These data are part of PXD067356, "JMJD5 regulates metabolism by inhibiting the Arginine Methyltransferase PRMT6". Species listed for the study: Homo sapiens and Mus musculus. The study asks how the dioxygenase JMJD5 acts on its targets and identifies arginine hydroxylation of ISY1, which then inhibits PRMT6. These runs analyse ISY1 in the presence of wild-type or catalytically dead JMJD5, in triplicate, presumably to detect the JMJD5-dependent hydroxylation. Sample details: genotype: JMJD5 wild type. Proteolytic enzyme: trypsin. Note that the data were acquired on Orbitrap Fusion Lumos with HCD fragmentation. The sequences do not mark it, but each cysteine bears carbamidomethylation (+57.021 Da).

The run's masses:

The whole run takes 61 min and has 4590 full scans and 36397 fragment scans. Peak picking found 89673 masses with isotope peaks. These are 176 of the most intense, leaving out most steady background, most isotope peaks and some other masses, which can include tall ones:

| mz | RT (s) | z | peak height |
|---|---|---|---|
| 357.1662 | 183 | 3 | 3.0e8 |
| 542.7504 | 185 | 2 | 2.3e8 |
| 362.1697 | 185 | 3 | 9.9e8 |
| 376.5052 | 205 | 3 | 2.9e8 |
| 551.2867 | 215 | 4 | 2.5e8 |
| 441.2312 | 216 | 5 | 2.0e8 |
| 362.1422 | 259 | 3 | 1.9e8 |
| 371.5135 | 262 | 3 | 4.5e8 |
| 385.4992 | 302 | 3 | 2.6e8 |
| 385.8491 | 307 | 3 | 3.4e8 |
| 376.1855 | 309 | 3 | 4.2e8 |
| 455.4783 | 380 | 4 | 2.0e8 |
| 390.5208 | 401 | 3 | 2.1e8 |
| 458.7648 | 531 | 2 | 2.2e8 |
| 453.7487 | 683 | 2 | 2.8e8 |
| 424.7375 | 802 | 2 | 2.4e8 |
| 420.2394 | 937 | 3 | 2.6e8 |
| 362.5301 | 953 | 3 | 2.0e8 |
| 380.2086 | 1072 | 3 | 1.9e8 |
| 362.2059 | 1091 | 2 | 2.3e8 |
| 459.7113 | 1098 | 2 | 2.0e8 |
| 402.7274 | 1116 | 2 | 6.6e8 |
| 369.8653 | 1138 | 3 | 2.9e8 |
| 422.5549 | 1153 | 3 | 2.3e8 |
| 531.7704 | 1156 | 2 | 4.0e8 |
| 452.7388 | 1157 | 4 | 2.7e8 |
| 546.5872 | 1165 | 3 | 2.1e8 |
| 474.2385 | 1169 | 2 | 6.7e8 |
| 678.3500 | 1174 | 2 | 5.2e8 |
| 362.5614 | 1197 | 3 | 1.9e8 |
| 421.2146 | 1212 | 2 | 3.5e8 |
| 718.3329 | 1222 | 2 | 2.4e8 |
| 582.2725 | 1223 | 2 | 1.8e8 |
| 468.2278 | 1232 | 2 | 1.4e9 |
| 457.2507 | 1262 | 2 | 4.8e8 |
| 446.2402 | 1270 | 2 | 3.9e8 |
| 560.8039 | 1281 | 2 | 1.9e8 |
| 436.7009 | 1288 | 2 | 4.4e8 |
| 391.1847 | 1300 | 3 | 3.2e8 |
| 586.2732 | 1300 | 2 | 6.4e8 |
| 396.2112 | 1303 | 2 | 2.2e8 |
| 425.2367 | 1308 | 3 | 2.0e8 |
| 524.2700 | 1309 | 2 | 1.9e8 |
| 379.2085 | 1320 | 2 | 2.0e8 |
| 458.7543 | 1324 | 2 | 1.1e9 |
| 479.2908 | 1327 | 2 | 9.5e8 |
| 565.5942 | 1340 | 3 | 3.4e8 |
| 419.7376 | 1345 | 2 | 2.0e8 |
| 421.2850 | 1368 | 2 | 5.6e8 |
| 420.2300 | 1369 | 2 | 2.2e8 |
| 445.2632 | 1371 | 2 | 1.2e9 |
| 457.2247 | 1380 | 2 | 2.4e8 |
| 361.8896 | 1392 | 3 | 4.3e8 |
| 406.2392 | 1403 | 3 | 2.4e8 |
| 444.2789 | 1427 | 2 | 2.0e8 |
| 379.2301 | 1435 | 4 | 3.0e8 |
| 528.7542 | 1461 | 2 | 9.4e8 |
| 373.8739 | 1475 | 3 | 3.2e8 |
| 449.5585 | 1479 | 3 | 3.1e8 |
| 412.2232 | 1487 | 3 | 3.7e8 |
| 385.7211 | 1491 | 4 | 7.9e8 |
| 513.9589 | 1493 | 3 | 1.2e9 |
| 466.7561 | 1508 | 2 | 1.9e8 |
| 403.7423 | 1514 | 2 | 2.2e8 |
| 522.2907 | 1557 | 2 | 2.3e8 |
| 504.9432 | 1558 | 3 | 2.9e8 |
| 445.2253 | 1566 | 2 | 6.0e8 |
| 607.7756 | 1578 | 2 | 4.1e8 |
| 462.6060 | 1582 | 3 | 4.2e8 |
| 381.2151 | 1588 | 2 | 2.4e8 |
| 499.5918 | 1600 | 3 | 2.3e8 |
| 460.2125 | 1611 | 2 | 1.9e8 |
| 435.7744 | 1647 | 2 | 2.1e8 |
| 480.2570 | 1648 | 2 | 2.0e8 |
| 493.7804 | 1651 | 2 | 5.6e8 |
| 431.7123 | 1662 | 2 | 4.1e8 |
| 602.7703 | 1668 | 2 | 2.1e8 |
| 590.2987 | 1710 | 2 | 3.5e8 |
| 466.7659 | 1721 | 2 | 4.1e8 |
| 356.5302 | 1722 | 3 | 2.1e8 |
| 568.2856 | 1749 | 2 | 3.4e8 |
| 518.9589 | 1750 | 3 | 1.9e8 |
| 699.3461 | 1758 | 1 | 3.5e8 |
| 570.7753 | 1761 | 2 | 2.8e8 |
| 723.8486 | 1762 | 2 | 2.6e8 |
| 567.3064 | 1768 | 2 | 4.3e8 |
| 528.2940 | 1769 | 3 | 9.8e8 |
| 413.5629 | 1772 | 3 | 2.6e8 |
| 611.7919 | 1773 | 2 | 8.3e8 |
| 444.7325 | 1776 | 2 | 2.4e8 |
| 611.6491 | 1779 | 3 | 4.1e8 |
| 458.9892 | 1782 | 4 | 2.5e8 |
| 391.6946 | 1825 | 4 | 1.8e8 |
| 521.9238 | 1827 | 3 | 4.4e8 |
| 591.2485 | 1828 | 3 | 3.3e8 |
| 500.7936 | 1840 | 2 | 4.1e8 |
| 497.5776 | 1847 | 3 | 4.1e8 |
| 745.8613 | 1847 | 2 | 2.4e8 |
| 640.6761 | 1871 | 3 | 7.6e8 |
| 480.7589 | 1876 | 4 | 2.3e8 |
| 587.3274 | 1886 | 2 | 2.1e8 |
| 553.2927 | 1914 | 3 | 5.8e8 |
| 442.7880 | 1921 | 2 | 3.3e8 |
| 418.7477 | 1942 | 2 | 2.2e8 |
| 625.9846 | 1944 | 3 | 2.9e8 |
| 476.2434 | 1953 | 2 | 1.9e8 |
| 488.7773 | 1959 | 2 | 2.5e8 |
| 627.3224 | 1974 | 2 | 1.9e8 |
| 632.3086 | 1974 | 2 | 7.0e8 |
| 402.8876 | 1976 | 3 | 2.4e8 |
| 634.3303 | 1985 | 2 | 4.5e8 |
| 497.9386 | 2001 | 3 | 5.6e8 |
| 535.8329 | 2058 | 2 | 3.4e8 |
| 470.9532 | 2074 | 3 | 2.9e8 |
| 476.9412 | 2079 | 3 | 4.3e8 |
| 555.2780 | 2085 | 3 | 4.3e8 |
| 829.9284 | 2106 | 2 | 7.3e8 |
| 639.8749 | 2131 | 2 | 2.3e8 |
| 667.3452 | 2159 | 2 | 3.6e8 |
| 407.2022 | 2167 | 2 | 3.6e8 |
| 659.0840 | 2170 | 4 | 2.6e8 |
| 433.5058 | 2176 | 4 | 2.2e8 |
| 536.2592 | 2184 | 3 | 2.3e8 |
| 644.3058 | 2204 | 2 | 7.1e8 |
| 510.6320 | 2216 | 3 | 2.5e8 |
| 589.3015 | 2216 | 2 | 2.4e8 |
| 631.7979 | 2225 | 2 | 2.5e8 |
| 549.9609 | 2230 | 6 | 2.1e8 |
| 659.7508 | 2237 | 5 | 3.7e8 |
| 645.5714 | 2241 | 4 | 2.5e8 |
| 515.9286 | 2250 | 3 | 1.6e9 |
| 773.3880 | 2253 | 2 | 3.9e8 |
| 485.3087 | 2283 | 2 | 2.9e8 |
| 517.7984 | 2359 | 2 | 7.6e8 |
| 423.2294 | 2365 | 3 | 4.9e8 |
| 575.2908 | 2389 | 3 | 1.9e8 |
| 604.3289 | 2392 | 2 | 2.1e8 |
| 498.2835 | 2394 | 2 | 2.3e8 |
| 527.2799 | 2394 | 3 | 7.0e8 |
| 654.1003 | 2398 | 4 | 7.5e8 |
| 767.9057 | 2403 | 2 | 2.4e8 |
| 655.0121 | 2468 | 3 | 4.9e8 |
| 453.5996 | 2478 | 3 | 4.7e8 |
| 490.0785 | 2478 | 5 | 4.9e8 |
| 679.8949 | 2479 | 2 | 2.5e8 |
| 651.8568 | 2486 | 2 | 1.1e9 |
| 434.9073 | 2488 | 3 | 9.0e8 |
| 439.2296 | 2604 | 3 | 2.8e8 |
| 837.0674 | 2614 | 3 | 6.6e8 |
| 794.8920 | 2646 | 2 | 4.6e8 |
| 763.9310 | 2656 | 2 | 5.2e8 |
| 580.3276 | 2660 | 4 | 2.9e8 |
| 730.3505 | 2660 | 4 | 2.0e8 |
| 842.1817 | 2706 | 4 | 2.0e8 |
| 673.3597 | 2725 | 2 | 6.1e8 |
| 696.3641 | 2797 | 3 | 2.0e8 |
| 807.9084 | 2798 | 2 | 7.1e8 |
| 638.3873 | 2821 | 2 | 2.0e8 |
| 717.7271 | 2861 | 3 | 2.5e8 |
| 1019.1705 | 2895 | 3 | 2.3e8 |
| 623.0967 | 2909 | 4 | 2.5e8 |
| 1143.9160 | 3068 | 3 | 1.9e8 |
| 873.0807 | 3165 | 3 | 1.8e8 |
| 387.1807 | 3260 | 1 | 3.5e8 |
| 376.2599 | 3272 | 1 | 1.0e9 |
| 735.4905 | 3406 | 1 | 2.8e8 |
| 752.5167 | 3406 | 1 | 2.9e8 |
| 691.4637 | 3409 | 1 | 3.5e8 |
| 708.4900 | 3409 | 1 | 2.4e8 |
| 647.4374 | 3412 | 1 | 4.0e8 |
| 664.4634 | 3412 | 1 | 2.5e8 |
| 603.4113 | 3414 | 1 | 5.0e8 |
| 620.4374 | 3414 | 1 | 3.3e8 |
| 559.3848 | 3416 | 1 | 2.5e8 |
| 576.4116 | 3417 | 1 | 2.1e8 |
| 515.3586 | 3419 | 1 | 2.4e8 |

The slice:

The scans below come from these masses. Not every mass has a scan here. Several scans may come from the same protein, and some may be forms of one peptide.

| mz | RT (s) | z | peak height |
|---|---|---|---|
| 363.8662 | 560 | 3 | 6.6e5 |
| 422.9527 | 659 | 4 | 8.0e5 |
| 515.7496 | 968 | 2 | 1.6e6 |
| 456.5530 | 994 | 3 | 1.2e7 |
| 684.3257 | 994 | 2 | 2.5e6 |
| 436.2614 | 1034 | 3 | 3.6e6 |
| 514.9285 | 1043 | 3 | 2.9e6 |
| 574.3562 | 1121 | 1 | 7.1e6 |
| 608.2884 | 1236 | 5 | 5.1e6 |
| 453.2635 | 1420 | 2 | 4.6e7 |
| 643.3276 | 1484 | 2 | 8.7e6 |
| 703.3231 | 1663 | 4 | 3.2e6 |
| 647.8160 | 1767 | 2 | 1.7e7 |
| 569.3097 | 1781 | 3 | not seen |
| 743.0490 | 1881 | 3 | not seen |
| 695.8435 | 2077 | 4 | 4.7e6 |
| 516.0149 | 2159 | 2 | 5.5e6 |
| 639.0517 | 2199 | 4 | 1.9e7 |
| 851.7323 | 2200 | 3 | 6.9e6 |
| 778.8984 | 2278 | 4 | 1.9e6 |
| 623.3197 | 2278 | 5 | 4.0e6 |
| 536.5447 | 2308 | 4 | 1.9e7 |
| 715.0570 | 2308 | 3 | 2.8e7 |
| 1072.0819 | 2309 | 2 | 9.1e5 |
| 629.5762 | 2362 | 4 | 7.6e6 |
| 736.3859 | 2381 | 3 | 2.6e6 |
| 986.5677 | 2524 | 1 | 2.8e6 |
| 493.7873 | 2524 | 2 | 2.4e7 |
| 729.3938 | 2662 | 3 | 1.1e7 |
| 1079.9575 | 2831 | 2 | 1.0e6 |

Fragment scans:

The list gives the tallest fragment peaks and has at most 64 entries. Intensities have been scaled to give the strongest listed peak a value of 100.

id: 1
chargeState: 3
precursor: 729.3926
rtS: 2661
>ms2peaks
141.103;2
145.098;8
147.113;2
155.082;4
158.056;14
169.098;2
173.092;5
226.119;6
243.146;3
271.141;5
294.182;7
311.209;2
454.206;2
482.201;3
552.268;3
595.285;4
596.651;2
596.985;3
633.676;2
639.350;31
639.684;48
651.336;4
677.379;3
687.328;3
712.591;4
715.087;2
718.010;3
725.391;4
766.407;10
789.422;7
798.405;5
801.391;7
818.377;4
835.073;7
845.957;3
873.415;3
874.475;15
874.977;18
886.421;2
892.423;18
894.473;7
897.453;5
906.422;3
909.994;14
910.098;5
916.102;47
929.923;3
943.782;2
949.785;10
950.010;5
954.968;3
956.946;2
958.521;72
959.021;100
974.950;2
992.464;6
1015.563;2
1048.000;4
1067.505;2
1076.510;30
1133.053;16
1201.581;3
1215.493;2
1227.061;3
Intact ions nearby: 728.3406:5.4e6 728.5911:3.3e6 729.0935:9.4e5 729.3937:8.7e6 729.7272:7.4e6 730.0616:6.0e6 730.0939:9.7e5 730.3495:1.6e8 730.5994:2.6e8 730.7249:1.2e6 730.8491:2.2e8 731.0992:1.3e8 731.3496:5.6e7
Best hit: (+43.01)-NIPAGLQSMNQALQRRFAK, probability 0.40
Source protein: Rab-like protein 6 (RABL6, Q3YEC7), if the peptide is right
Identified fragments:
959.021 y17^2 M+1
958.521 y17^2
639.684 y17^3 M+1
639.350 y17^3
874.977 y15^2 M+1
874.475 y15^2
158.056 b1
909.994 y16^2
789.422 y13^2
226.119 PAG internal
271.141 b2
950.010 y17-NH3^2
725.391 y12^2
845.957 y14^2
243.146 a2
147.113 y1

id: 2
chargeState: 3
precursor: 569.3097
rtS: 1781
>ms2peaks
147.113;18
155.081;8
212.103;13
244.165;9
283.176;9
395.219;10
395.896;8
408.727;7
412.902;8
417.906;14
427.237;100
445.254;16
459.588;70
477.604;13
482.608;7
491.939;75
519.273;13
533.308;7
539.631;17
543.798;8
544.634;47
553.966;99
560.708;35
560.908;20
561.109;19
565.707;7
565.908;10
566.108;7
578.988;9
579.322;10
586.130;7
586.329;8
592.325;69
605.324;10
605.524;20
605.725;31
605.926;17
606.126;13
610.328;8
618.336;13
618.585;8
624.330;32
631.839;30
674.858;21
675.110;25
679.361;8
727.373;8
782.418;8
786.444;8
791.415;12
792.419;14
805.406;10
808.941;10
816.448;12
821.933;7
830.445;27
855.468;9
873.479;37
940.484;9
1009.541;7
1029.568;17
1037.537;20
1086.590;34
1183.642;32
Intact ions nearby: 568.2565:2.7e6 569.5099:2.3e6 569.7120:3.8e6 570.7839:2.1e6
Best hit: AAPPWPGGVSVRTGPEK, probability 0.90
Source protein: Rab-like protein 6 (RABL6, Q3YEC7)
Identified fragments:
592.325 y12^2
873.479 y8
1086.590 y11
1183.642 y12
147.113 y1
1029.568 y10
212.103 PGG internal
855.468 y8-H2O
786.444 y7
782.418 y15^2
543.798 y11^2

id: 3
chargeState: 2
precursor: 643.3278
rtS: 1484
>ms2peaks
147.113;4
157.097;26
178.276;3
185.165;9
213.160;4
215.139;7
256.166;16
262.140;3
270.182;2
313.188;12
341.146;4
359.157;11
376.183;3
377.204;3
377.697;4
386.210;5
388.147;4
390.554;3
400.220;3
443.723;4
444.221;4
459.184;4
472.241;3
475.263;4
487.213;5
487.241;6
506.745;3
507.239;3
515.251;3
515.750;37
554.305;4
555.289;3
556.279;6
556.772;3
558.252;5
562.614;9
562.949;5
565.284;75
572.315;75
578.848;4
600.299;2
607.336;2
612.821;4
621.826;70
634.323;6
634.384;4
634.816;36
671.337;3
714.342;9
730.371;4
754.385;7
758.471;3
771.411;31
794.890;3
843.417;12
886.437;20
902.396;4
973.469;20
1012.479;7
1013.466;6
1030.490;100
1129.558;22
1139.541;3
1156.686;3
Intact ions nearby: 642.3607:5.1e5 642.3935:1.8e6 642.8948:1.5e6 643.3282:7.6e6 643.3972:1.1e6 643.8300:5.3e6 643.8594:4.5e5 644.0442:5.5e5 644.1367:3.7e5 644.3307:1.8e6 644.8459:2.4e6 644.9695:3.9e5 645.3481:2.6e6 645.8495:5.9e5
Best hit: (+43.01)-LVGSDQAPGRDK, probability 0.75
Source protein: Rab-like protein 6 (RABL6, Q3YEC7), if the peptide is right
Identified fragments:
1030.490 y10
572.315 y5
565.284 y11^2
515.750 y10^2
634.816 p-NH3^2
771.411 y7
157.097 b1
1129.558 y11
886.437 y8
973.469 y9
256.166 b2
313.188 b3
359.157 VGSD internal
714.342 b7
754.385 y7-NH3
1012.479 y10-H2O
556.279 y11-H2O^2
634.323 p-H2O^2
487.241 y9^2
1013.466 y10-NH3
386.210 y7^2
444.221 y8^2 M+1
443.723 y8^2
475.263 y4
147.113 y1
377.697 y7-NH3^2
388.147 GSDQ internal
554.305 y5-H2O
1139.541 b11
556.772 y11-NH3^2
555.289 y5-NH3
506.745 y10-H2O^2
515.251 b5
400.220 b4
377.204 y7-H2O^2
262.140 y2
507.239 y10-NH3^2

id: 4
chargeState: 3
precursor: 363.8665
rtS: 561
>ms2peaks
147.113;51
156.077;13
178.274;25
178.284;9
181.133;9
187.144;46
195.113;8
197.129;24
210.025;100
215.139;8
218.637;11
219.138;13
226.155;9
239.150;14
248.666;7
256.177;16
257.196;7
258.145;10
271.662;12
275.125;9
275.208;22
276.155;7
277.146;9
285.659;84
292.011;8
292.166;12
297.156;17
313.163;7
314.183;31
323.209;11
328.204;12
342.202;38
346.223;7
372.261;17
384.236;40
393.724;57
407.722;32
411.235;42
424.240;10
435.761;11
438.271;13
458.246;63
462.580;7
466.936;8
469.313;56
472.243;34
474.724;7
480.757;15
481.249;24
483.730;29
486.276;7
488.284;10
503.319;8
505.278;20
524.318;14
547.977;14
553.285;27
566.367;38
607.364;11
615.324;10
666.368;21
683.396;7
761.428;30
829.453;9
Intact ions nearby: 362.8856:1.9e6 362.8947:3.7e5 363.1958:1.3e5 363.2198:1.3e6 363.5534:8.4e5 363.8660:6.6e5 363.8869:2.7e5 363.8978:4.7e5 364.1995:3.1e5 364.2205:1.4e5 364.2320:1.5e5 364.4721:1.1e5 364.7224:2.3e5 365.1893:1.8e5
Best hit: RRQELMEK, probability 0.95
Source protein: A-kinase anchor protein 8 (AKAP8, O43823)
Identified fragments:
285.659 b4^2
147.113 y1
342.202 b5^2
472.243 b7^2
407.722 b6^2
553.285 b4-NH3
666.368 b5-NH3
424.240 b3-NH3
258.145 y2-H2O
277.146 b4-NH3^2
276.155 y2
683.396 b5

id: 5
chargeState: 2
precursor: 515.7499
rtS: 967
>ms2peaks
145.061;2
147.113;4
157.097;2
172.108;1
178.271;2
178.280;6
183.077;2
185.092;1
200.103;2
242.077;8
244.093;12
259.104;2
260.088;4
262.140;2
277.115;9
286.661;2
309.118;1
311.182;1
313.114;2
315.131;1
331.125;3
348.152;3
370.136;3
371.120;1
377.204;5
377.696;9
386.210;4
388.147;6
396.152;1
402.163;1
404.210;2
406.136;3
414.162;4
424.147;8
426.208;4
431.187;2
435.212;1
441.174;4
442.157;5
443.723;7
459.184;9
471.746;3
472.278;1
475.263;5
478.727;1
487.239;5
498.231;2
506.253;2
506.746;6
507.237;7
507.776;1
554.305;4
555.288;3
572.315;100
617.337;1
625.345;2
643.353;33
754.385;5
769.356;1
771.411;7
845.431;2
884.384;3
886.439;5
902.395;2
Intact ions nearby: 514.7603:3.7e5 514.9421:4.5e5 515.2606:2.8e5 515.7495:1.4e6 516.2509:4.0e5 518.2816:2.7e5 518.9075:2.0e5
Best hit: GSDQAPGRDK, probability 0.99
Source protein: Rab-like protein 6 (RABL6, Q3YEC7)
Identified fragments:
572.315 y5
643.353 y6
244.093 DQ internal
459.184 b5
377.696 y7-NH3^2
242.077 b3-H2O
443.723 y8^2
771.411 y7
507.237 p-NH3^2
506.746 p-H2O^2
388.147 b4
754.385 y7-NH3
377.204 y7-H2O^2
487.239 y9^2
886.439 y8
442.157 b5-NH3
475.263 y4
260.088 b3
441.174 b5-H2O
554.305 y5-H2O
147.113 y1
386.210 y7^2
426.208 PGRD internal
884.384 b9
370.136 b4-H2O
555.288 y5-NH3
331.125 SDQ internal
625.345 y6-H2O
145.061 b2
286.661 y5^2
313.114 SDQ-H2O internal
431.187 a5
262.140 y2
200.103 QA internal
311.182 PGR internal
315.131 DQA internal
371.120 b4-NH3
769.356 b8
478.727 y9-NH3^2
435.212 y8-NH3^2
172.108 QA-CO internal
402.163 SDQA internal

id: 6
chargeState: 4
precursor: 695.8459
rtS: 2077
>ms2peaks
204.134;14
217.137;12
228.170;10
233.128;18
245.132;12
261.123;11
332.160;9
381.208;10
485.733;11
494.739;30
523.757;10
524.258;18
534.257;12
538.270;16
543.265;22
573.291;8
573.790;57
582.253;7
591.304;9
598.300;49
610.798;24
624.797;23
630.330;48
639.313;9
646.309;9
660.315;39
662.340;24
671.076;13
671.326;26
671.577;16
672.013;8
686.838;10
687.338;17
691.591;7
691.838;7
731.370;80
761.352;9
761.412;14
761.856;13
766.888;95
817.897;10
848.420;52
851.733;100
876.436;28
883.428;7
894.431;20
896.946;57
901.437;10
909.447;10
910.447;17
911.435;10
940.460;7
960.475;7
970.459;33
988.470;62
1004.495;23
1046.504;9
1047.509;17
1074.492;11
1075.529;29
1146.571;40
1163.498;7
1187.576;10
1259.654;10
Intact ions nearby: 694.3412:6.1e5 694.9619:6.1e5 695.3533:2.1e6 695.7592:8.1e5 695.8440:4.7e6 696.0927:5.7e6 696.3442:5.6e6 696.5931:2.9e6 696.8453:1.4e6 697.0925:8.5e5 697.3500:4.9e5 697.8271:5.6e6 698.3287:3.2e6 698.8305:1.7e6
Best hit: VKADRDESSPYAAMLAAQDVAQRCK, probability 0.90
Source protein: Small ribosomal subunit protein uS11 (RPS14, P62263)
Identified fragments:
851.733 y23^3
766.888 y14^2
731.370 y13^2
988.470 b9
573.790 y10^2
896.946 y16^2
848.420 y15^2
598.300 y16^3
630.330 y11^2
1146.571 y10
660.315 b12^2
970.459 b9-H2O
494.739 b9^2
1075.529 y9
876.436 y7
671.326 y24^4 M+1
662.340 y5
624.797 b11^2
1004.495 y8
543.265 b10^2
894.431 y24^3
233.128 PY-CO internal
687.338 y12-NH3^2
538.270 y9^2
671.577 y24^4 M+2
761.412 y6
761.856 b14^2 M+1
671.076 y24^4
217.137 ML-CO internal
534.257 b10-H2O^2
245.132 ML internal
261.123 PY internal
485.733 b9-H2O^2
901.437 b8
381.208 y6^2
1259.654 y11
228.170 b2
817.897 b15^2
591.304 y4
332.160 PYA internal
761.352 b14^2
573.291 y4-H2O
883.428 b8-H2O
960.475 a9
940.460 y17^2
691.591 p-NH3^4
691.838 p-NH3^4 M+1

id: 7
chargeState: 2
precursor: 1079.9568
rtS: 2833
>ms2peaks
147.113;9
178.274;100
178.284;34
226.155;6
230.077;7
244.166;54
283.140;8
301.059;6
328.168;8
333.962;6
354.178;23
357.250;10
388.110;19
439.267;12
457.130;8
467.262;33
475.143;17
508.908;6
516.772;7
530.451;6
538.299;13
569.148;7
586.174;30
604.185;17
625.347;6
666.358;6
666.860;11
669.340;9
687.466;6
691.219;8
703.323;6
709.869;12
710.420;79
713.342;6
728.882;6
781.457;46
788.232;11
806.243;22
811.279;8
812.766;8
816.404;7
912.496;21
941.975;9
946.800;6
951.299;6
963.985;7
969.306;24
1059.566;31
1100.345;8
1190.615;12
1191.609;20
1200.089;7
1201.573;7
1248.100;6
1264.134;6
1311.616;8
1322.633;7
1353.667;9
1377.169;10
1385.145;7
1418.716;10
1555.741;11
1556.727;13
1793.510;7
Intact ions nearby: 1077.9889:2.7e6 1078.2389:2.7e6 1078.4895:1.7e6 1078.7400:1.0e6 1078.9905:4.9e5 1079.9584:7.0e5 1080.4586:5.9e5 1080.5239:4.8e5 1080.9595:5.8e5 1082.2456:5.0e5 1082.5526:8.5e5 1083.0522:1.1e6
Best hit: (+43.01)-DNDSESDYMFMAPGAGAIPK, probability 0.75
Source protein: Insulin receptor substrate 4 (IRS4, O14654), if the peptide is right
Identified fragments:
710.420 y8
244.166 y2
781.457 y9
467.262 PGAGAI internal
1059.566 y11
586.174 b5-H2O
969.306 b8
354.178 PGAGA internal
806.243 b7
912.496 y10
388.110 b3
604.185 b5
475.143 b4
1190.615 y12
1555.741 y15
788.232 b7-H2O
357.250 y3
147.113 y1
1353.667 y13
283.140 PGAG internal
691.219 b6
457.130 b4-H2O
1100.345 b9
230.077 ND internal
226.155 y2-H2O
951.299 b8-H2O

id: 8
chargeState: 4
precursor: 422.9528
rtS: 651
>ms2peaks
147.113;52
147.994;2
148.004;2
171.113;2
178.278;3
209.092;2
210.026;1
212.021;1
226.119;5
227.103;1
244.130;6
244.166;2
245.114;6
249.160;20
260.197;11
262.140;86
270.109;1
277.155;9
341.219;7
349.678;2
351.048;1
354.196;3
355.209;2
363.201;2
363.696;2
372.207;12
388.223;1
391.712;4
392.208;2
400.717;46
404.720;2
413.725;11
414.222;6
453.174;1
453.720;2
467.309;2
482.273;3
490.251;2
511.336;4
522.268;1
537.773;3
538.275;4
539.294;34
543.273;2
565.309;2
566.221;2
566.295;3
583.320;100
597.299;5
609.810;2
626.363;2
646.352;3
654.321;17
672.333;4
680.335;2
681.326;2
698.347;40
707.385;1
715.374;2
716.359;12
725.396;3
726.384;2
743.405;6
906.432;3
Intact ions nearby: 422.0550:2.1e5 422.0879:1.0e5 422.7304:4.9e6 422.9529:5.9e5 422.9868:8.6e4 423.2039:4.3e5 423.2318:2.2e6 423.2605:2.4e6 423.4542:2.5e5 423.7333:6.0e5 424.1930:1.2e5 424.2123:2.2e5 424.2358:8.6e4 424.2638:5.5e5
Best hit: PGDGGSPSKPSDHEPPK, probability 0.55
Source protein: Insulin receptor substrate 4 (IRS4, O14654), if the peptide is right
Identified fragments:
147.113 y1
341.219 y3
906.432 y8
244.166 y2
609.810 y11^2
453.720 y8^2
171.113 y3^2
270.109 b3
453.174 b6-H2O

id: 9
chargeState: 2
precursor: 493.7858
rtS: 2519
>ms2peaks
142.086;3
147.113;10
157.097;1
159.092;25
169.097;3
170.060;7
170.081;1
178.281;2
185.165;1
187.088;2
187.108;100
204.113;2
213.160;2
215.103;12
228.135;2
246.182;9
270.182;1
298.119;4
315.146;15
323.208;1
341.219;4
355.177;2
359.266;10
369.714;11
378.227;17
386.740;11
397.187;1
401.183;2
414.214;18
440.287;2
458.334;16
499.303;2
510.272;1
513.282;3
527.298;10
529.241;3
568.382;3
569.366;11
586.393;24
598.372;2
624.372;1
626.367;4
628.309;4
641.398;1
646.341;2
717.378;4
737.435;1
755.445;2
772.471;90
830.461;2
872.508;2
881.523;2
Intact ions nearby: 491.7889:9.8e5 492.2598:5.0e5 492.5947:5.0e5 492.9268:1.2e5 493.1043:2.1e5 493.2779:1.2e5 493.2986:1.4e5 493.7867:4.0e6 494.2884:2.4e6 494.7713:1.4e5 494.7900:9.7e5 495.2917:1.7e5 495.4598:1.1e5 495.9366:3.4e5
Best hit: DVWQVIVK, probability 0.99
Source protein: Insulin receptor substrate 4 (IRS4, O14654)
Identified fragments:
187.108 a2
772.471 y6
159.092 imm. W
586.393 y5
414.214 VWQ internal
378.227 y6-NH3^2
458.334 y4
315.146 WQ internal
215.103 b2
569.366 y5-NH3
386.740 y6^2
359.266 y3
147.113 y1
527.298 WQVI internal
246.182 y2
341.219 QVI internal
628.309 b5
513.282 VWQV internal
529.241 b4
755.445 y6-NH3
440.287 QVIV internal
228.135 QV internal
401.183 b3
213.160 VI internal
185.165 VI-CO internal

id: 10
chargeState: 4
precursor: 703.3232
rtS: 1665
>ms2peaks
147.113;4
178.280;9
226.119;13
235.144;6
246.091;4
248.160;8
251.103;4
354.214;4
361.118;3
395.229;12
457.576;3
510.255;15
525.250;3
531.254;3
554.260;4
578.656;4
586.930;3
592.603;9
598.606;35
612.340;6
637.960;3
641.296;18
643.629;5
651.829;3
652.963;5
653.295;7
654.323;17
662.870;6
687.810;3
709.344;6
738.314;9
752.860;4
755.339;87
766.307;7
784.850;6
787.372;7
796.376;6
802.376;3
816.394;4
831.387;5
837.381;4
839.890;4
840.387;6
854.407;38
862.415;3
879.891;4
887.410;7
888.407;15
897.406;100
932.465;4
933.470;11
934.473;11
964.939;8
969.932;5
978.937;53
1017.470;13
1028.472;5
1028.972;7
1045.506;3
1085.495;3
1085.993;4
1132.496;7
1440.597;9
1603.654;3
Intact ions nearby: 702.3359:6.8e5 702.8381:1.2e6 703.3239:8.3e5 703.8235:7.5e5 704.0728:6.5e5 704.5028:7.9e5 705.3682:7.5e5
Best hit: PQKPTHEQREADSSSDYVNMDFTK, probability 0.99
Source protein: Insulin receptor substrate 4 (IRS4, O14654)
Identified fragments:
897.406 b16^2
755.339 y6
978.937 b17^2
854.407 y7
598.606 b16^3
641.296 y5
510.255 y4
888.407 b16-H2O^2
226.119 b2
1017.470 y8
395.229 y3
738.314 y6-NH3
248.160 y2
1028.972 b18^2 M+1
787.372 b14-H2O^2
653.295 b17^3 M+1
1132.496 y9
796.376 b14^2
840.387 b15^2 M+1
709.344 b12^2
1028.472 b18^2
831.387 b15-NH3^2
969.932 b17-H2O^2
652.963 b17^3
752.860 b13^2
839.890 b15^2
1085.993 b19^2 M+1
354.214 b3
147.113 y1
837.381 y7-NH3
246.091 NM internal
361.118 NMD internal
531.254 b14^3
1085.495 b19^2
651.829 b11^2

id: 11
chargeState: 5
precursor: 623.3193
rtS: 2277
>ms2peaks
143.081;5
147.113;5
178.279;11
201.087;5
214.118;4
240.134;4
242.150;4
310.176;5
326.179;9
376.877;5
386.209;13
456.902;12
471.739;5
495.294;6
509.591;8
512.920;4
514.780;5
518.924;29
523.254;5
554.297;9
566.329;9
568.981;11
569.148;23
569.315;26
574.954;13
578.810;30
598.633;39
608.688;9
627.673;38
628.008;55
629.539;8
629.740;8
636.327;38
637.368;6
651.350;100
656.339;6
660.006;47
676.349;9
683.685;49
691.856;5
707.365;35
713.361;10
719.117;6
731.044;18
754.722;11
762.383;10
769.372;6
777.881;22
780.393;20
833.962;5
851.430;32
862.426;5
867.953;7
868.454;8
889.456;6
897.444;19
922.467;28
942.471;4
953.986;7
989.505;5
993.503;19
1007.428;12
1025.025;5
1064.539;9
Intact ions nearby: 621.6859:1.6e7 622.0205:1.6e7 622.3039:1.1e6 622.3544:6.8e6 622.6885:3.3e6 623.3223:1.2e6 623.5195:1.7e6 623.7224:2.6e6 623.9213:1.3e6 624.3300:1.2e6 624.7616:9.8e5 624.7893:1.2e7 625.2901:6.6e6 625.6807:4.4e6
Best hit: RRRCGTLGAQPDGEPAALAAAAAAEPPFYK, probability 0.98
Source protein: Insulin receptor substrate 4 (IRS4, O14654)
Identified fragments:
651.350 y5
683.685 b20^3
660.006 b19^3
598.633 b17^3
636.327 b18^3
707.365 b21^3
851.430 y7
578.810 b10^2
518.924 b14^3
922.467 y8
777.881 b14^2
780.393 y6
993.503 y9
897.444 b17^2
731.044 b22^3
386.209 b10^3
574.954 b16^3
456.902 b12^3
754.722 b23^3
762.383 y6-H2O
713.361 b13^2
554.297 y4
326.179 y5^2
1064.539 y10
953.986 b18^2
495.294 PAALAA internal
769.372 b14-NH3^2
143.081 AA internal
989.505 b19^2
1025.025 b20^2
201.087 AE internal
514.780 b9^2
147.113 y1
310.176 y2
242.150 LGA internal
240.134 PAA internal
214.118 AAA internal

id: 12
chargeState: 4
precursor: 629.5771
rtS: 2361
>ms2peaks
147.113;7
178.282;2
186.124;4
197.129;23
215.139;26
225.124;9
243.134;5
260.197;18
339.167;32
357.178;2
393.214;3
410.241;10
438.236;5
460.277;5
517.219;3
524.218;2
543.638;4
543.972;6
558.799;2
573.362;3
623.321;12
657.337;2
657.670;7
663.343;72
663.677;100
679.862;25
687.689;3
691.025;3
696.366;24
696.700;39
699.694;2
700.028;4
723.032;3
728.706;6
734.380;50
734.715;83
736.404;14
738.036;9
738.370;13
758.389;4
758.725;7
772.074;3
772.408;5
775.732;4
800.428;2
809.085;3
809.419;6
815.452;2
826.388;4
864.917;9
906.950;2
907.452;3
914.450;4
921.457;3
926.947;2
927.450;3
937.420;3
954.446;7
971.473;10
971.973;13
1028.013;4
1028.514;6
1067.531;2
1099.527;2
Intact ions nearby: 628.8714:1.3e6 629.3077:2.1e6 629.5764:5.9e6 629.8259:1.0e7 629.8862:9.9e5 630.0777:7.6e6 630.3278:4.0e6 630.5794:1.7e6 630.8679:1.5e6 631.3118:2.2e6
Best hit: ELNLCREQLLEREEEIAELK via the M+1 peak, probability 0.99
Source protein: Liprin-alpha-3 (PPFIA3, O75145)
Identified fragments:
339.167 b3-H2O
215.139 a2
679.862 y11^2
260.197 y2
736.404 y12^2
971.973 b15^2 M+1
623.321 y10^2
971.473 b15^2
225.124 b2-H2O
147.113 y1
1028.514 b16^2 M+1
243.134 b2
460.277 y4
1028.013 b16^2
907.452 b14^2 M+1
573.362 y5
906.950 b14^2
558.799 y9^2
357.178 b3
800.428 y13^2

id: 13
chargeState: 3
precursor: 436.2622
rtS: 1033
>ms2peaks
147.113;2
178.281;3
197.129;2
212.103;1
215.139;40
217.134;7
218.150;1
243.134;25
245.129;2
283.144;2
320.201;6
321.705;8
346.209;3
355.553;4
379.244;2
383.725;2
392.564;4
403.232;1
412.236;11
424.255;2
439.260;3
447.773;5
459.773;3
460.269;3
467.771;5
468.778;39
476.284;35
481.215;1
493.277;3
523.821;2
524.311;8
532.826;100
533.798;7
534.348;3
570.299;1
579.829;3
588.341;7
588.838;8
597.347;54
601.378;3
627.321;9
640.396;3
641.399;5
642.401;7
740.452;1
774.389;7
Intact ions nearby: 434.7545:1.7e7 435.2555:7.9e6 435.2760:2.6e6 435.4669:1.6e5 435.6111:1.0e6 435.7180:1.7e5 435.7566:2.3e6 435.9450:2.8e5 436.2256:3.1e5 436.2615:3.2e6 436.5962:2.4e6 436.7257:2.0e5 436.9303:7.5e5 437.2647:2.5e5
Best hit: LELGHRAQVRK, probability 0.99
Source protein: Protein AF-9 (MLLT3, P42568)
Identified fragments:
532.826 y9^2
597.347 y10^2
215.139 a2
476.284 y8^2
243.134 b2
588.838 y10-NH3^2
524.311 y9-NH3^2
588.341 y10-H2O^2
447.773 y7^2
467.771 y8-NH3^2
355.553 y9^3
601.378 y5
439.260 y7-NH3^2
379.244 y6^2
147.113 y1
740.452 y6-NH3

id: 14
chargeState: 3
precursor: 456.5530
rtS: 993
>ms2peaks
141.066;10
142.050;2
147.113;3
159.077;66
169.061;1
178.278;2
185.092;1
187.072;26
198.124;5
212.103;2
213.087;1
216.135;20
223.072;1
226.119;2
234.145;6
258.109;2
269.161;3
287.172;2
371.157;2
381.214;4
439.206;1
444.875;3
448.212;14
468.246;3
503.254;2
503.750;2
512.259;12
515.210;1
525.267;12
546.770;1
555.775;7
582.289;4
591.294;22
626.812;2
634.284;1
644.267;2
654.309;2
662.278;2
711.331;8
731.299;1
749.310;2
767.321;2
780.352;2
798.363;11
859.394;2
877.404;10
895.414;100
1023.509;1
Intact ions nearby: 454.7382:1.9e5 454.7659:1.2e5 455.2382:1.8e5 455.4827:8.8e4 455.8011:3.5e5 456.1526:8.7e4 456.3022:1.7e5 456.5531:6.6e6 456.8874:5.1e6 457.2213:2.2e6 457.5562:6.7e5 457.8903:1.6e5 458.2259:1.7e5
Best hit: DAASKPSGEGSFSK, probability 0.99
Source protein: Insulin receptor substrate 4 (IRS4, O14654)
Identified fragments:
895.414 y9
159.077 a2
187.072 b2
591.294 y12^2
216.135 y2-H2O
448.212 y9^2
525.267 y5
512.259 y10^2
798.363 y8
877.404 y9-H2O
711.331 y7
555.775 y11^2
234.145 y2
381.214 y3
582.289 y12-H2O^2
269.161 ASK-H2O internal
147.113 y1
468.246 y4
258.109 b3
371.157 PSGE internal
654.309 y6
287.172 ASK internal
780.352 y8-H2O
626.812 y13^2
503.254 y10-H2O^2
503.750 y10-NH3^2
546.770 y11-H2O^2
1023.509 y10
439.206 y9-H2O^2
169.061 b2-H2O
515.210 PSGEGS internal
185.092 PS internal

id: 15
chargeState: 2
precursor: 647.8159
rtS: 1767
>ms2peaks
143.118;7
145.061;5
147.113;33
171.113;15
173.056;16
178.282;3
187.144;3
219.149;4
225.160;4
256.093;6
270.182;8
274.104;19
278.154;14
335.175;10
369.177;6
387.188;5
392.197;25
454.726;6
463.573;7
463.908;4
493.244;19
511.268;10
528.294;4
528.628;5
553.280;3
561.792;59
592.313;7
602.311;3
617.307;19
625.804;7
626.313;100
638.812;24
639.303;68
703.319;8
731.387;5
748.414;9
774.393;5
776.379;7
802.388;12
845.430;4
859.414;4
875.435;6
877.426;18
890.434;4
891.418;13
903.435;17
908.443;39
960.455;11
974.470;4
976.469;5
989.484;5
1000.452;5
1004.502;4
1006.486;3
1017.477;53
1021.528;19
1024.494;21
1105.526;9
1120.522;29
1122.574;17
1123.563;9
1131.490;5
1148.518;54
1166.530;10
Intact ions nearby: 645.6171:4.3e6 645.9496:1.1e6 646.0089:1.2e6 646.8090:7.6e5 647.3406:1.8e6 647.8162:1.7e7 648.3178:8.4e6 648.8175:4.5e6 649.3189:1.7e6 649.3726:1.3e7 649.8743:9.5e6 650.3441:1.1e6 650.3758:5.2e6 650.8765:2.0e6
Best hit: (+43.01)-ETICRVTGGMK, probability 0.90
Source protein: Small ribosomal subunit protein uS11 (RPS14, P62263)
Identified fragments:
639.303 p-NH3^2
561.792 y10^2
1148.518 b10
1017.477 b9
908.443 y8
147.113 y1
1120.522 a10
392.197 y4
638.812 p-H2O^2
274.104 b2
493.244 y5
1021.528 y9
1122.574 y10
903.435 b7
173.056 b1
278.154 y2
891.418 y8-NH3
802.388 b6
960.455 b8
511.268 y9^2
335.175 y3
748.414 y7
703.319 b5
592.313 y6
369.177 b3-H2O
256.093 b2-H2O
454.726 y8^2
875.435 a7
1131.490 b10-NH3
731.387 y7-NH3
145.061 a1
1000.452 b9-NH3
989.484 a9
774.393 a6
387.188 b3
890.434 y8-H2O
1004.502 y9-NH3
553.280 y10-NH3^2

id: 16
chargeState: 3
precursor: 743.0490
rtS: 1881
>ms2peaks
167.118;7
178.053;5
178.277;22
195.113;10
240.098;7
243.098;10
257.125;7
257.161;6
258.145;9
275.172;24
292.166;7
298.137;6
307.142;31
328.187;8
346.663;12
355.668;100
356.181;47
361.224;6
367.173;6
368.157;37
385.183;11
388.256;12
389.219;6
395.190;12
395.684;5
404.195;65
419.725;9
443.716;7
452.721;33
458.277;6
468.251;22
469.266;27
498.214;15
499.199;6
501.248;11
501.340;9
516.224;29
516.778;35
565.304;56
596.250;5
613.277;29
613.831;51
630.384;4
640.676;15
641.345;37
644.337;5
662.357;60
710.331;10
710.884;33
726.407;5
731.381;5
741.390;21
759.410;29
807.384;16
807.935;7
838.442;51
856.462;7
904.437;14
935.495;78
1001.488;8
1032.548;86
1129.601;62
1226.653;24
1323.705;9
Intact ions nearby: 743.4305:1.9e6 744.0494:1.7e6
Best hit: QQQMPPPPPPPPPPPPAGGTGGK, probability 0.99
Source protein: Insulin receptor substrate 4 (IRS4, O14654)
Identified fragments:
1032.548 y12
935.495 y11
1129.601 y13
662.357 y15^2
565.304 y13^2
613.831 y14^2
838.442 y10
368.157 b3-NH3
516.778 y12^2
710.884 y16^2
613.277 b5
759.410 y17^2
516.224 b4
1226.653 y14
468.251 y11^2
741.390 y9
807.384 b7
498.214 b4-H2O
904.437 b8
385.183 b3
710.331 b6
195.113 PP internal
419.725 y10^2
1323.705 y15
1001.488 b9
856.462 y19^2
807.935 y18^2
257.125 b2
240.098 b2-NH3
292.166 PPP internal
167.118 PP-CO internal
389.219 PPPP internal
499.199 b4-NH3
367.173 b3-H2O
596.250 b5-NH3
644.337 y8

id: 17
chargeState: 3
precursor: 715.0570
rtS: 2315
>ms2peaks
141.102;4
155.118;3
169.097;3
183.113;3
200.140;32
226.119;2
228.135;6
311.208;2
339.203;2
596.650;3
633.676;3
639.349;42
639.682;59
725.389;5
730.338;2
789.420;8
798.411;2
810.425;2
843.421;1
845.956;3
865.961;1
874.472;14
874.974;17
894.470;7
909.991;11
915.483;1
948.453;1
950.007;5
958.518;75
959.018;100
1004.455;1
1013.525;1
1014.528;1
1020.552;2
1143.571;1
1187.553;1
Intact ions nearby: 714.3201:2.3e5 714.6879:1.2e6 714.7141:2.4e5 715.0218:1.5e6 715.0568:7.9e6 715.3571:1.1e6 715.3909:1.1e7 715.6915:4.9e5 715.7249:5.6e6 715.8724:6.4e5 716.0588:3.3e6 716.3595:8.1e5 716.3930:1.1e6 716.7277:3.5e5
Best hit: NIPAGLQSMNQALQRRFAK, probability 0.90
Source protein: Rab-like protein 6 (RABL6, Q3YEC7)
Identified fragments:
959.018 y17^2 M+1
958.518 y17^2
639.682 y17^3 M+1
639.349 y17^3
200.140 a2
874.974 y15^2 M+1
874.472 y15^2
909.991 y16^2
789.420 y13^2
228.135 b2
950.007 y17-NH3^2
725.389 y12^2
183.113 y3^2
845.956 y14^2
226.119 PAG internal
339.203 IPAG internal
865.961 y15-NH3^2

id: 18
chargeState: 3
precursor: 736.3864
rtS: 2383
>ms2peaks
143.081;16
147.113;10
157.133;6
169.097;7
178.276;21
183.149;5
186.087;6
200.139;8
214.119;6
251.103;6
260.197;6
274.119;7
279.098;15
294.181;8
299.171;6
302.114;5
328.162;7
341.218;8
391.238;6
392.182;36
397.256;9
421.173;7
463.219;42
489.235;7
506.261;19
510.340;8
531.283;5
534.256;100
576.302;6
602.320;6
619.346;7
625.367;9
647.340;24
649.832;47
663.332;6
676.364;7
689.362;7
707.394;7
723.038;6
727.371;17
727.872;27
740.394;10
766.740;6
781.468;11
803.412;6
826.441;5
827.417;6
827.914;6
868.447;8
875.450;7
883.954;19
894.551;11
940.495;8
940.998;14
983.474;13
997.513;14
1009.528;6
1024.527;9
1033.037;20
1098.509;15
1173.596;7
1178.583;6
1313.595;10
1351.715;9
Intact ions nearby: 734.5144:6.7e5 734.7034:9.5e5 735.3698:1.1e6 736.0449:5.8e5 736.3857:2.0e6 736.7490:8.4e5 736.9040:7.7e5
Best hit: AAANILRALSQDDQDDIHLK, probability 0.99
Source protein: Ras-specific guanine nucleotide-releasing factor 2 (RASGRF2, O14827)
Identified fragments:
1033.037 y18^2
883.954 y15^2
143.081 b2
1098.509 y9
940.998 y16^2 M+1
997.513 y17^2
983.474 y8
781.468 b8
894.551 b9
1313.595 y11
147.113 y1
740.394 y6
625.367 y5
1024.527 y18-NH3^2
397.256 y3
510.340 y4
868.447 y7
341.218 NIL internal
940.495 y16^2
328.162 b4
875.450 y15-NH3^2
827.914 y14^2 M+1
260.197 y2
299.171 ANI internal
214.119 b3
827.417 y14^2
391.238 b8^2

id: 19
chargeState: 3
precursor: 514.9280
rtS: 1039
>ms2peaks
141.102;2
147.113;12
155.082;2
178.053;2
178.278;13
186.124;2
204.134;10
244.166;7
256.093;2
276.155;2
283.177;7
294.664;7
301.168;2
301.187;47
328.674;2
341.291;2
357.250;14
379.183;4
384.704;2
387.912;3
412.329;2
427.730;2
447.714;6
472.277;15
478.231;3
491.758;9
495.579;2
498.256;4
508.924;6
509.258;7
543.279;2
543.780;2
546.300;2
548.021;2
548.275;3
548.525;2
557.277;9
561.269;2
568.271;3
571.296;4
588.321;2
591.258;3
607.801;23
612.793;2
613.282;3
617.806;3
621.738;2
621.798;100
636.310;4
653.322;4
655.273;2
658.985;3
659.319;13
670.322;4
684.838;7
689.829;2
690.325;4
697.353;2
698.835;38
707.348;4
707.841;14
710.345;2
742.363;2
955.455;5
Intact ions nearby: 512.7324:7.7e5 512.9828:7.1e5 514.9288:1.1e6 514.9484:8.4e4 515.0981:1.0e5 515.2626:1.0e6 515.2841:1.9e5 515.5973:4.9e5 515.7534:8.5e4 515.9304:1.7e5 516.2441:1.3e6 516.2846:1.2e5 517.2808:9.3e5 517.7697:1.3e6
Best hit: RSSTRPPAEMEPGK, probability 0.99
Source protein: Rab-like protein 6 (RABL6, Q3YEC7)
Identified fragments:
621.798 b11^2
301.187 y3
698.835 b13^2
147.113 y1
204.134 y2
557.277 b10^2
491.758 b9^2
509.258 p-NH3^3
294.664 b5^2
684.838 y13-H2O^2
283.177 y3-H2O
508.924 p-H2O^3
955.455 y9
571.296 b5-NH3
690.325 b13-H2O^2 M+1
670.322 b12^2
613.282 b11-NH3^2
548.275 b10-H2O^2
478.231 y9^2
155.082 PG internal
689.829 b13-H2O^2
588.321 b5
612.793 b11-H2O^2
561.269 y5
186.124 y2-H2O
655.273 PPAEME internal

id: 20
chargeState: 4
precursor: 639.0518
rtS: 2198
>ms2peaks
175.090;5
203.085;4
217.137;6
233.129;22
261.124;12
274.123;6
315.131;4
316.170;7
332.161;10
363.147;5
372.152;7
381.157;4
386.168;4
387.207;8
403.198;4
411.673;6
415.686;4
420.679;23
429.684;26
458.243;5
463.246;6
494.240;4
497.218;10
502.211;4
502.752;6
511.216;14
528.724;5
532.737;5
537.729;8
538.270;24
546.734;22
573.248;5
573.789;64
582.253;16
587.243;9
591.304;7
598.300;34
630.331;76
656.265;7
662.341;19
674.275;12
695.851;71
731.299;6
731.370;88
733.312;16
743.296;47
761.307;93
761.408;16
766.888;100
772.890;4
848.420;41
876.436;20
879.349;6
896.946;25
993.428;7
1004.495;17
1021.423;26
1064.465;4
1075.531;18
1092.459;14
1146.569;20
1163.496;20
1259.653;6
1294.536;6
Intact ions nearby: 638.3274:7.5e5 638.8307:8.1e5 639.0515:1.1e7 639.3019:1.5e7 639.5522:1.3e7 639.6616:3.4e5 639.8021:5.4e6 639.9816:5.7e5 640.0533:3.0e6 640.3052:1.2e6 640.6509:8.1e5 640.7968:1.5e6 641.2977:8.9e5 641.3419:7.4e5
Compared with scan 6, the neutral mass is about 227.18 Da lighter. The peaks in common include that scan's y10^2, y11, y11^2, y13^2, y14^2, y15^2, y16^2 and y16^3. Moved by the same mass, divided by the ion's charge: that scan's b8 to 674.275 (b6 here), b9 to 761.307 (b7 here), b9^2 to 381.157 (b7^2 here), b10^2 to 429.684 (b8^2 here), b11^2 to 511.216 (b9^2 here).
Best hit: ADRDESSPYAAMLAAQDVAQRCK, probability 0.99
Source protein: Small ribosomal subunit protein uS11 (RPS14, P62263)
Identified fragments:
766.888 y14^2
761.307 b7
731.370 y13^2
630.331 y11^2
695.851 y12^2
573.789 y10^2
743.296 b7-H2O
848.420 y15^2
598.300 y16^3
1021.423 b9
429.684 b8^2
896.946 y16^2
538.270 y9^2
420.679 b8-H2O^2
546.734 b10^2
233.129 PY-CO internal
876.436 y7
1146.569 y10
1163.496 b11
662.341 y5
1075.531 y9
1004.495 y8
582.253 b11^2
733.312 a7
761.408 y6
511.216 b9^2
1092.459 b10
674.275 b6
261.124 PY internal
332.161 PYA internal
587.243 b5
537.729 b10-H2O^2
387.207 AAML internal
993.428 a9
656.265 b6-H2O
372.152 b7-H2O^2
591.304 y4
316.170 AML internal
502.752 y8^2
1294.536 b12
1259.653 y11
274.123 AAM internal
463.246 y3
175.090 AM-CO internal
573.248 b11-H2O^2
403.198 PYAA internal
502.211 b9-H2O^2
203.085 AM internal
1064.465 a10
386.168 AAQD internal
381.157 b7^2
315.131 AQD internal
494.240 y8-NH3^2

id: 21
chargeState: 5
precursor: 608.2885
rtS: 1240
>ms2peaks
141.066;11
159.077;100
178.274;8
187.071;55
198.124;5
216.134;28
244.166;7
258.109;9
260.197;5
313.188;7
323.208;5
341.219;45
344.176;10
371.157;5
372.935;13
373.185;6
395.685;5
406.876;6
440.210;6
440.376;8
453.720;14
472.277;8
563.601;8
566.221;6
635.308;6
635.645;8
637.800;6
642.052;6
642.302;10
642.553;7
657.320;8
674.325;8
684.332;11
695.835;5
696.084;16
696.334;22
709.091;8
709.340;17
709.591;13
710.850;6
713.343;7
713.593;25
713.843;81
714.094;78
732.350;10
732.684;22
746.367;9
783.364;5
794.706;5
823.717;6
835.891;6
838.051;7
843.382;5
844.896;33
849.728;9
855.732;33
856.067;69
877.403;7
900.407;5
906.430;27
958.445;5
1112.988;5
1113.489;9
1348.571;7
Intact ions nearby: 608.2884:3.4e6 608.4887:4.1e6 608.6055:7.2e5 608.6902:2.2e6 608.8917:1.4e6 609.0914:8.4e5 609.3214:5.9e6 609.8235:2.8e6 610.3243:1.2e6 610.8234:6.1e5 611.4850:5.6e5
Best hit: DAASKPSGEGSFSKPGDGGSPSKPSDHEPPK, probability 0.90
Source protein: Insulin receptor substrate 4 (IRS4, O14654)
Identified fragments:
159.077 a2
856.067 y26^3 M+1
187.071 b2
341.219 y3
855.732 y26^3
844.896 y17^2
216.134 SK internal
906.430 y8
732.684 y22^3 M+1
696.334 b8-H2O
453.720 y8^2
684.332 y20^3
732.350 y22^3
258.109 b3
635.645 y19^3 M+1
563.601 y17^3
657.320 b7
713.343 y21^3
244.166 y2
313.188 SKP internal
566.221 PSDHE internal
835.891 y17-H2O^2
406.876 y11^3
635.308 y19^3
900.407 b10
323.208 y3-H2O
198.124 SK-H2O internal
371.157 PSGE internal
843.382 b9

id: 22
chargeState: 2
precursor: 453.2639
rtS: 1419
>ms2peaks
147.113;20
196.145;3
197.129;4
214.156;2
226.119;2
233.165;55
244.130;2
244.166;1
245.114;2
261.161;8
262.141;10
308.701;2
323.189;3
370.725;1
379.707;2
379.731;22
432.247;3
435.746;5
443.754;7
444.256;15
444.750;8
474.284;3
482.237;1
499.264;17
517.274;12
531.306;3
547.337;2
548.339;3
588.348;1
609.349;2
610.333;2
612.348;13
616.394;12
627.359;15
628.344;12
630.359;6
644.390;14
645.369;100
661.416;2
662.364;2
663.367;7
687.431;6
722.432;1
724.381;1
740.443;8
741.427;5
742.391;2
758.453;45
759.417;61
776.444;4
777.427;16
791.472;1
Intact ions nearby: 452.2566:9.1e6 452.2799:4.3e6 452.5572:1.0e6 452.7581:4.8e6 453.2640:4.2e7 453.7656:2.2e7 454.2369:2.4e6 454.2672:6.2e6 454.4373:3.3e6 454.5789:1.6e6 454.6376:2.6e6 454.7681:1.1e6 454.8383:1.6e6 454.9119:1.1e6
Best hit: FLGRGLDK, probability 0.99
Source protein: Insulin receptor substrate 4 (IRS4, O14654)
Identified fragments:
645.369 y6
759.417 b7
233.165 a2
758.453 y7
379.731 y7^2
147.113 y1
444.256 p-H2O^2
627.359 b6-NH3
644.390 b6
616.394 a6
628.344 y6-NH3
262.141 y2
740.443 y7-H2O
261.161 b2
444.750 p-NH3^2
741.427 y7-NH3
474.284 b4
531.306 b5
323.189 y6^2
432.247 y4
244.130 y2-H2O
742.391 b7-NH3
245.114 y2-NH3
370.725 y7-H2O^2
588.348 y5

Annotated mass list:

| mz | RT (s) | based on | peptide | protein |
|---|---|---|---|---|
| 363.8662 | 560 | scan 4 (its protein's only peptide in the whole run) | RRQELMEK | AKAP8 (rests on one peptide) |
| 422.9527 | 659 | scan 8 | PGDGGSPSKPSDHEPPK (uncertain) | IRS4, if the peptide is right |
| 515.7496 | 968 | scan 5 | GSDQAPGRDK | RABL6 |
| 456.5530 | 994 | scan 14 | DAASKPSGEGSFSK | IRS4 |
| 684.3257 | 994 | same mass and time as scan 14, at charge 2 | DAASKPSGEGSFSK | IRS4 |
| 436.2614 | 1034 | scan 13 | LELGHRAQVRK | MLLT3 |
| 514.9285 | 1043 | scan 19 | RSSTRPPAEMEPGK | RABL6 |
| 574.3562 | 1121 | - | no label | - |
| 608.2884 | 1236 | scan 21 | DAASKPSGEGSFSKPGDGGSPSKPSDHEPPK | IRS4 |
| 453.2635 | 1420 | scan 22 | FLGRGLDK | IRS4 |
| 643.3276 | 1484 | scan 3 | (+43.01)-LVGSDQAPGRDK (uncertain) | RABL6, if the peptide is right |
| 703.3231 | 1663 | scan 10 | PQKPTHEQREADSSSDYVNMDFTK | IRS4 |
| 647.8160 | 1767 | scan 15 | (+43.01)-ETICRVTGGMK | RPS14 |
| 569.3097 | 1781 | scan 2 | AAPPWPGGVSVRTGPEK | RABL6 |
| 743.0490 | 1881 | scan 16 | QQQMPPPPPPPPPPPPAGGTGGK | IRS4 |
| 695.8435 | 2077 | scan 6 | VKADRDESSPYAAMLAAQDVAQRCK | RPS14 |
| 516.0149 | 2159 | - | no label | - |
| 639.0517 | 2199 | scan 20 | ADRDESSPYAAMLAAQDVAQRCK | RPS14 |
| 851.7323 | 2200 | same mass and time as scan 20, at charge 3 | ADRDESSPYAAMLAAQDVAQRCK | RPS14 |
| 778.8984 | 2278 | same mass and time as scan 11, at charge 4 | RRRCGTLGAQPDGEPAALAAAAAAEPPFYK | IRS4 |
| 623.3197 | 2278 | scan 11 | RRRCGTLGAQPDGEPAALAAAAAAEPPFYK | IRS4 |
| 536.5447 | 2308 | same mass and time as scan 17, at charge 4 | NIPAGLQSMNQALQRRFAK | RABL6 |
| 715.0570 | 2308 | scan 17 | NIPAGLQSMNQALQRRFAK | RABL6 |
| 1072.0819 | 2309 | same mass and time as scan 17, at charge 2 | NIPAGLQSMNQALQRRFAK | RABL6 |
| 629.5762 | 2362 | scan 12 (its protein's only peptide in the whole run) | ELNLCREQLLEREEEIAELK via the M+1 peak | PPFIA3 (rests on one peptide) |
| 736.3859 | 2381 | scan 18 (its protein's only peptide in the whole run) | AAANILRALSQDDQDDIHLK | RASGRF2 (rests on one peptide) |
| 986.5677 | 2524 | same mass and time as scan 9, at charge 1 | DVWQVIVK | IRS4 |
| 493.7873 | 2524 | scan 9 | DVWQVIVK | IRS4 |
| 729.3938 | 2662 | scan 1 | (+43.01)-NIPAGLQSMNQALQRRFAK (only a guess) | RABL6, if the peptide is right |
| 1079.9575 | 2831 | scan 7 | (+43.01)-DNDSESDYMFMAPGAGAIPK (uncertain) | IRS4, if the peptide is right |

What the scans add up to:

- Scans 2, 5, 17 and 19: 4 peptides of Rab-like protein 6 (RABL6, Q3YEC7). These scans cover residues 10-38 and 516-546 of its 729 residues. Scans 1 and 3 may belong here too.
- Scans 6, 15 and 20: 3 peptides of Small ribosomal subunit protein uS11 (RPS14, P62263). These scans cover residues 51-86 of its 151 residues.
- Scans 9, 10, 11, 14, 16, 21 and 22: 7 peptides of Insulin receptor substrate 4 (IRS4, O14654). These scans cover residues 203-240, 624-646, 836-843, 853-883 and 905-928 of its 1257 residues. Scans 7 and 8 may belong here too.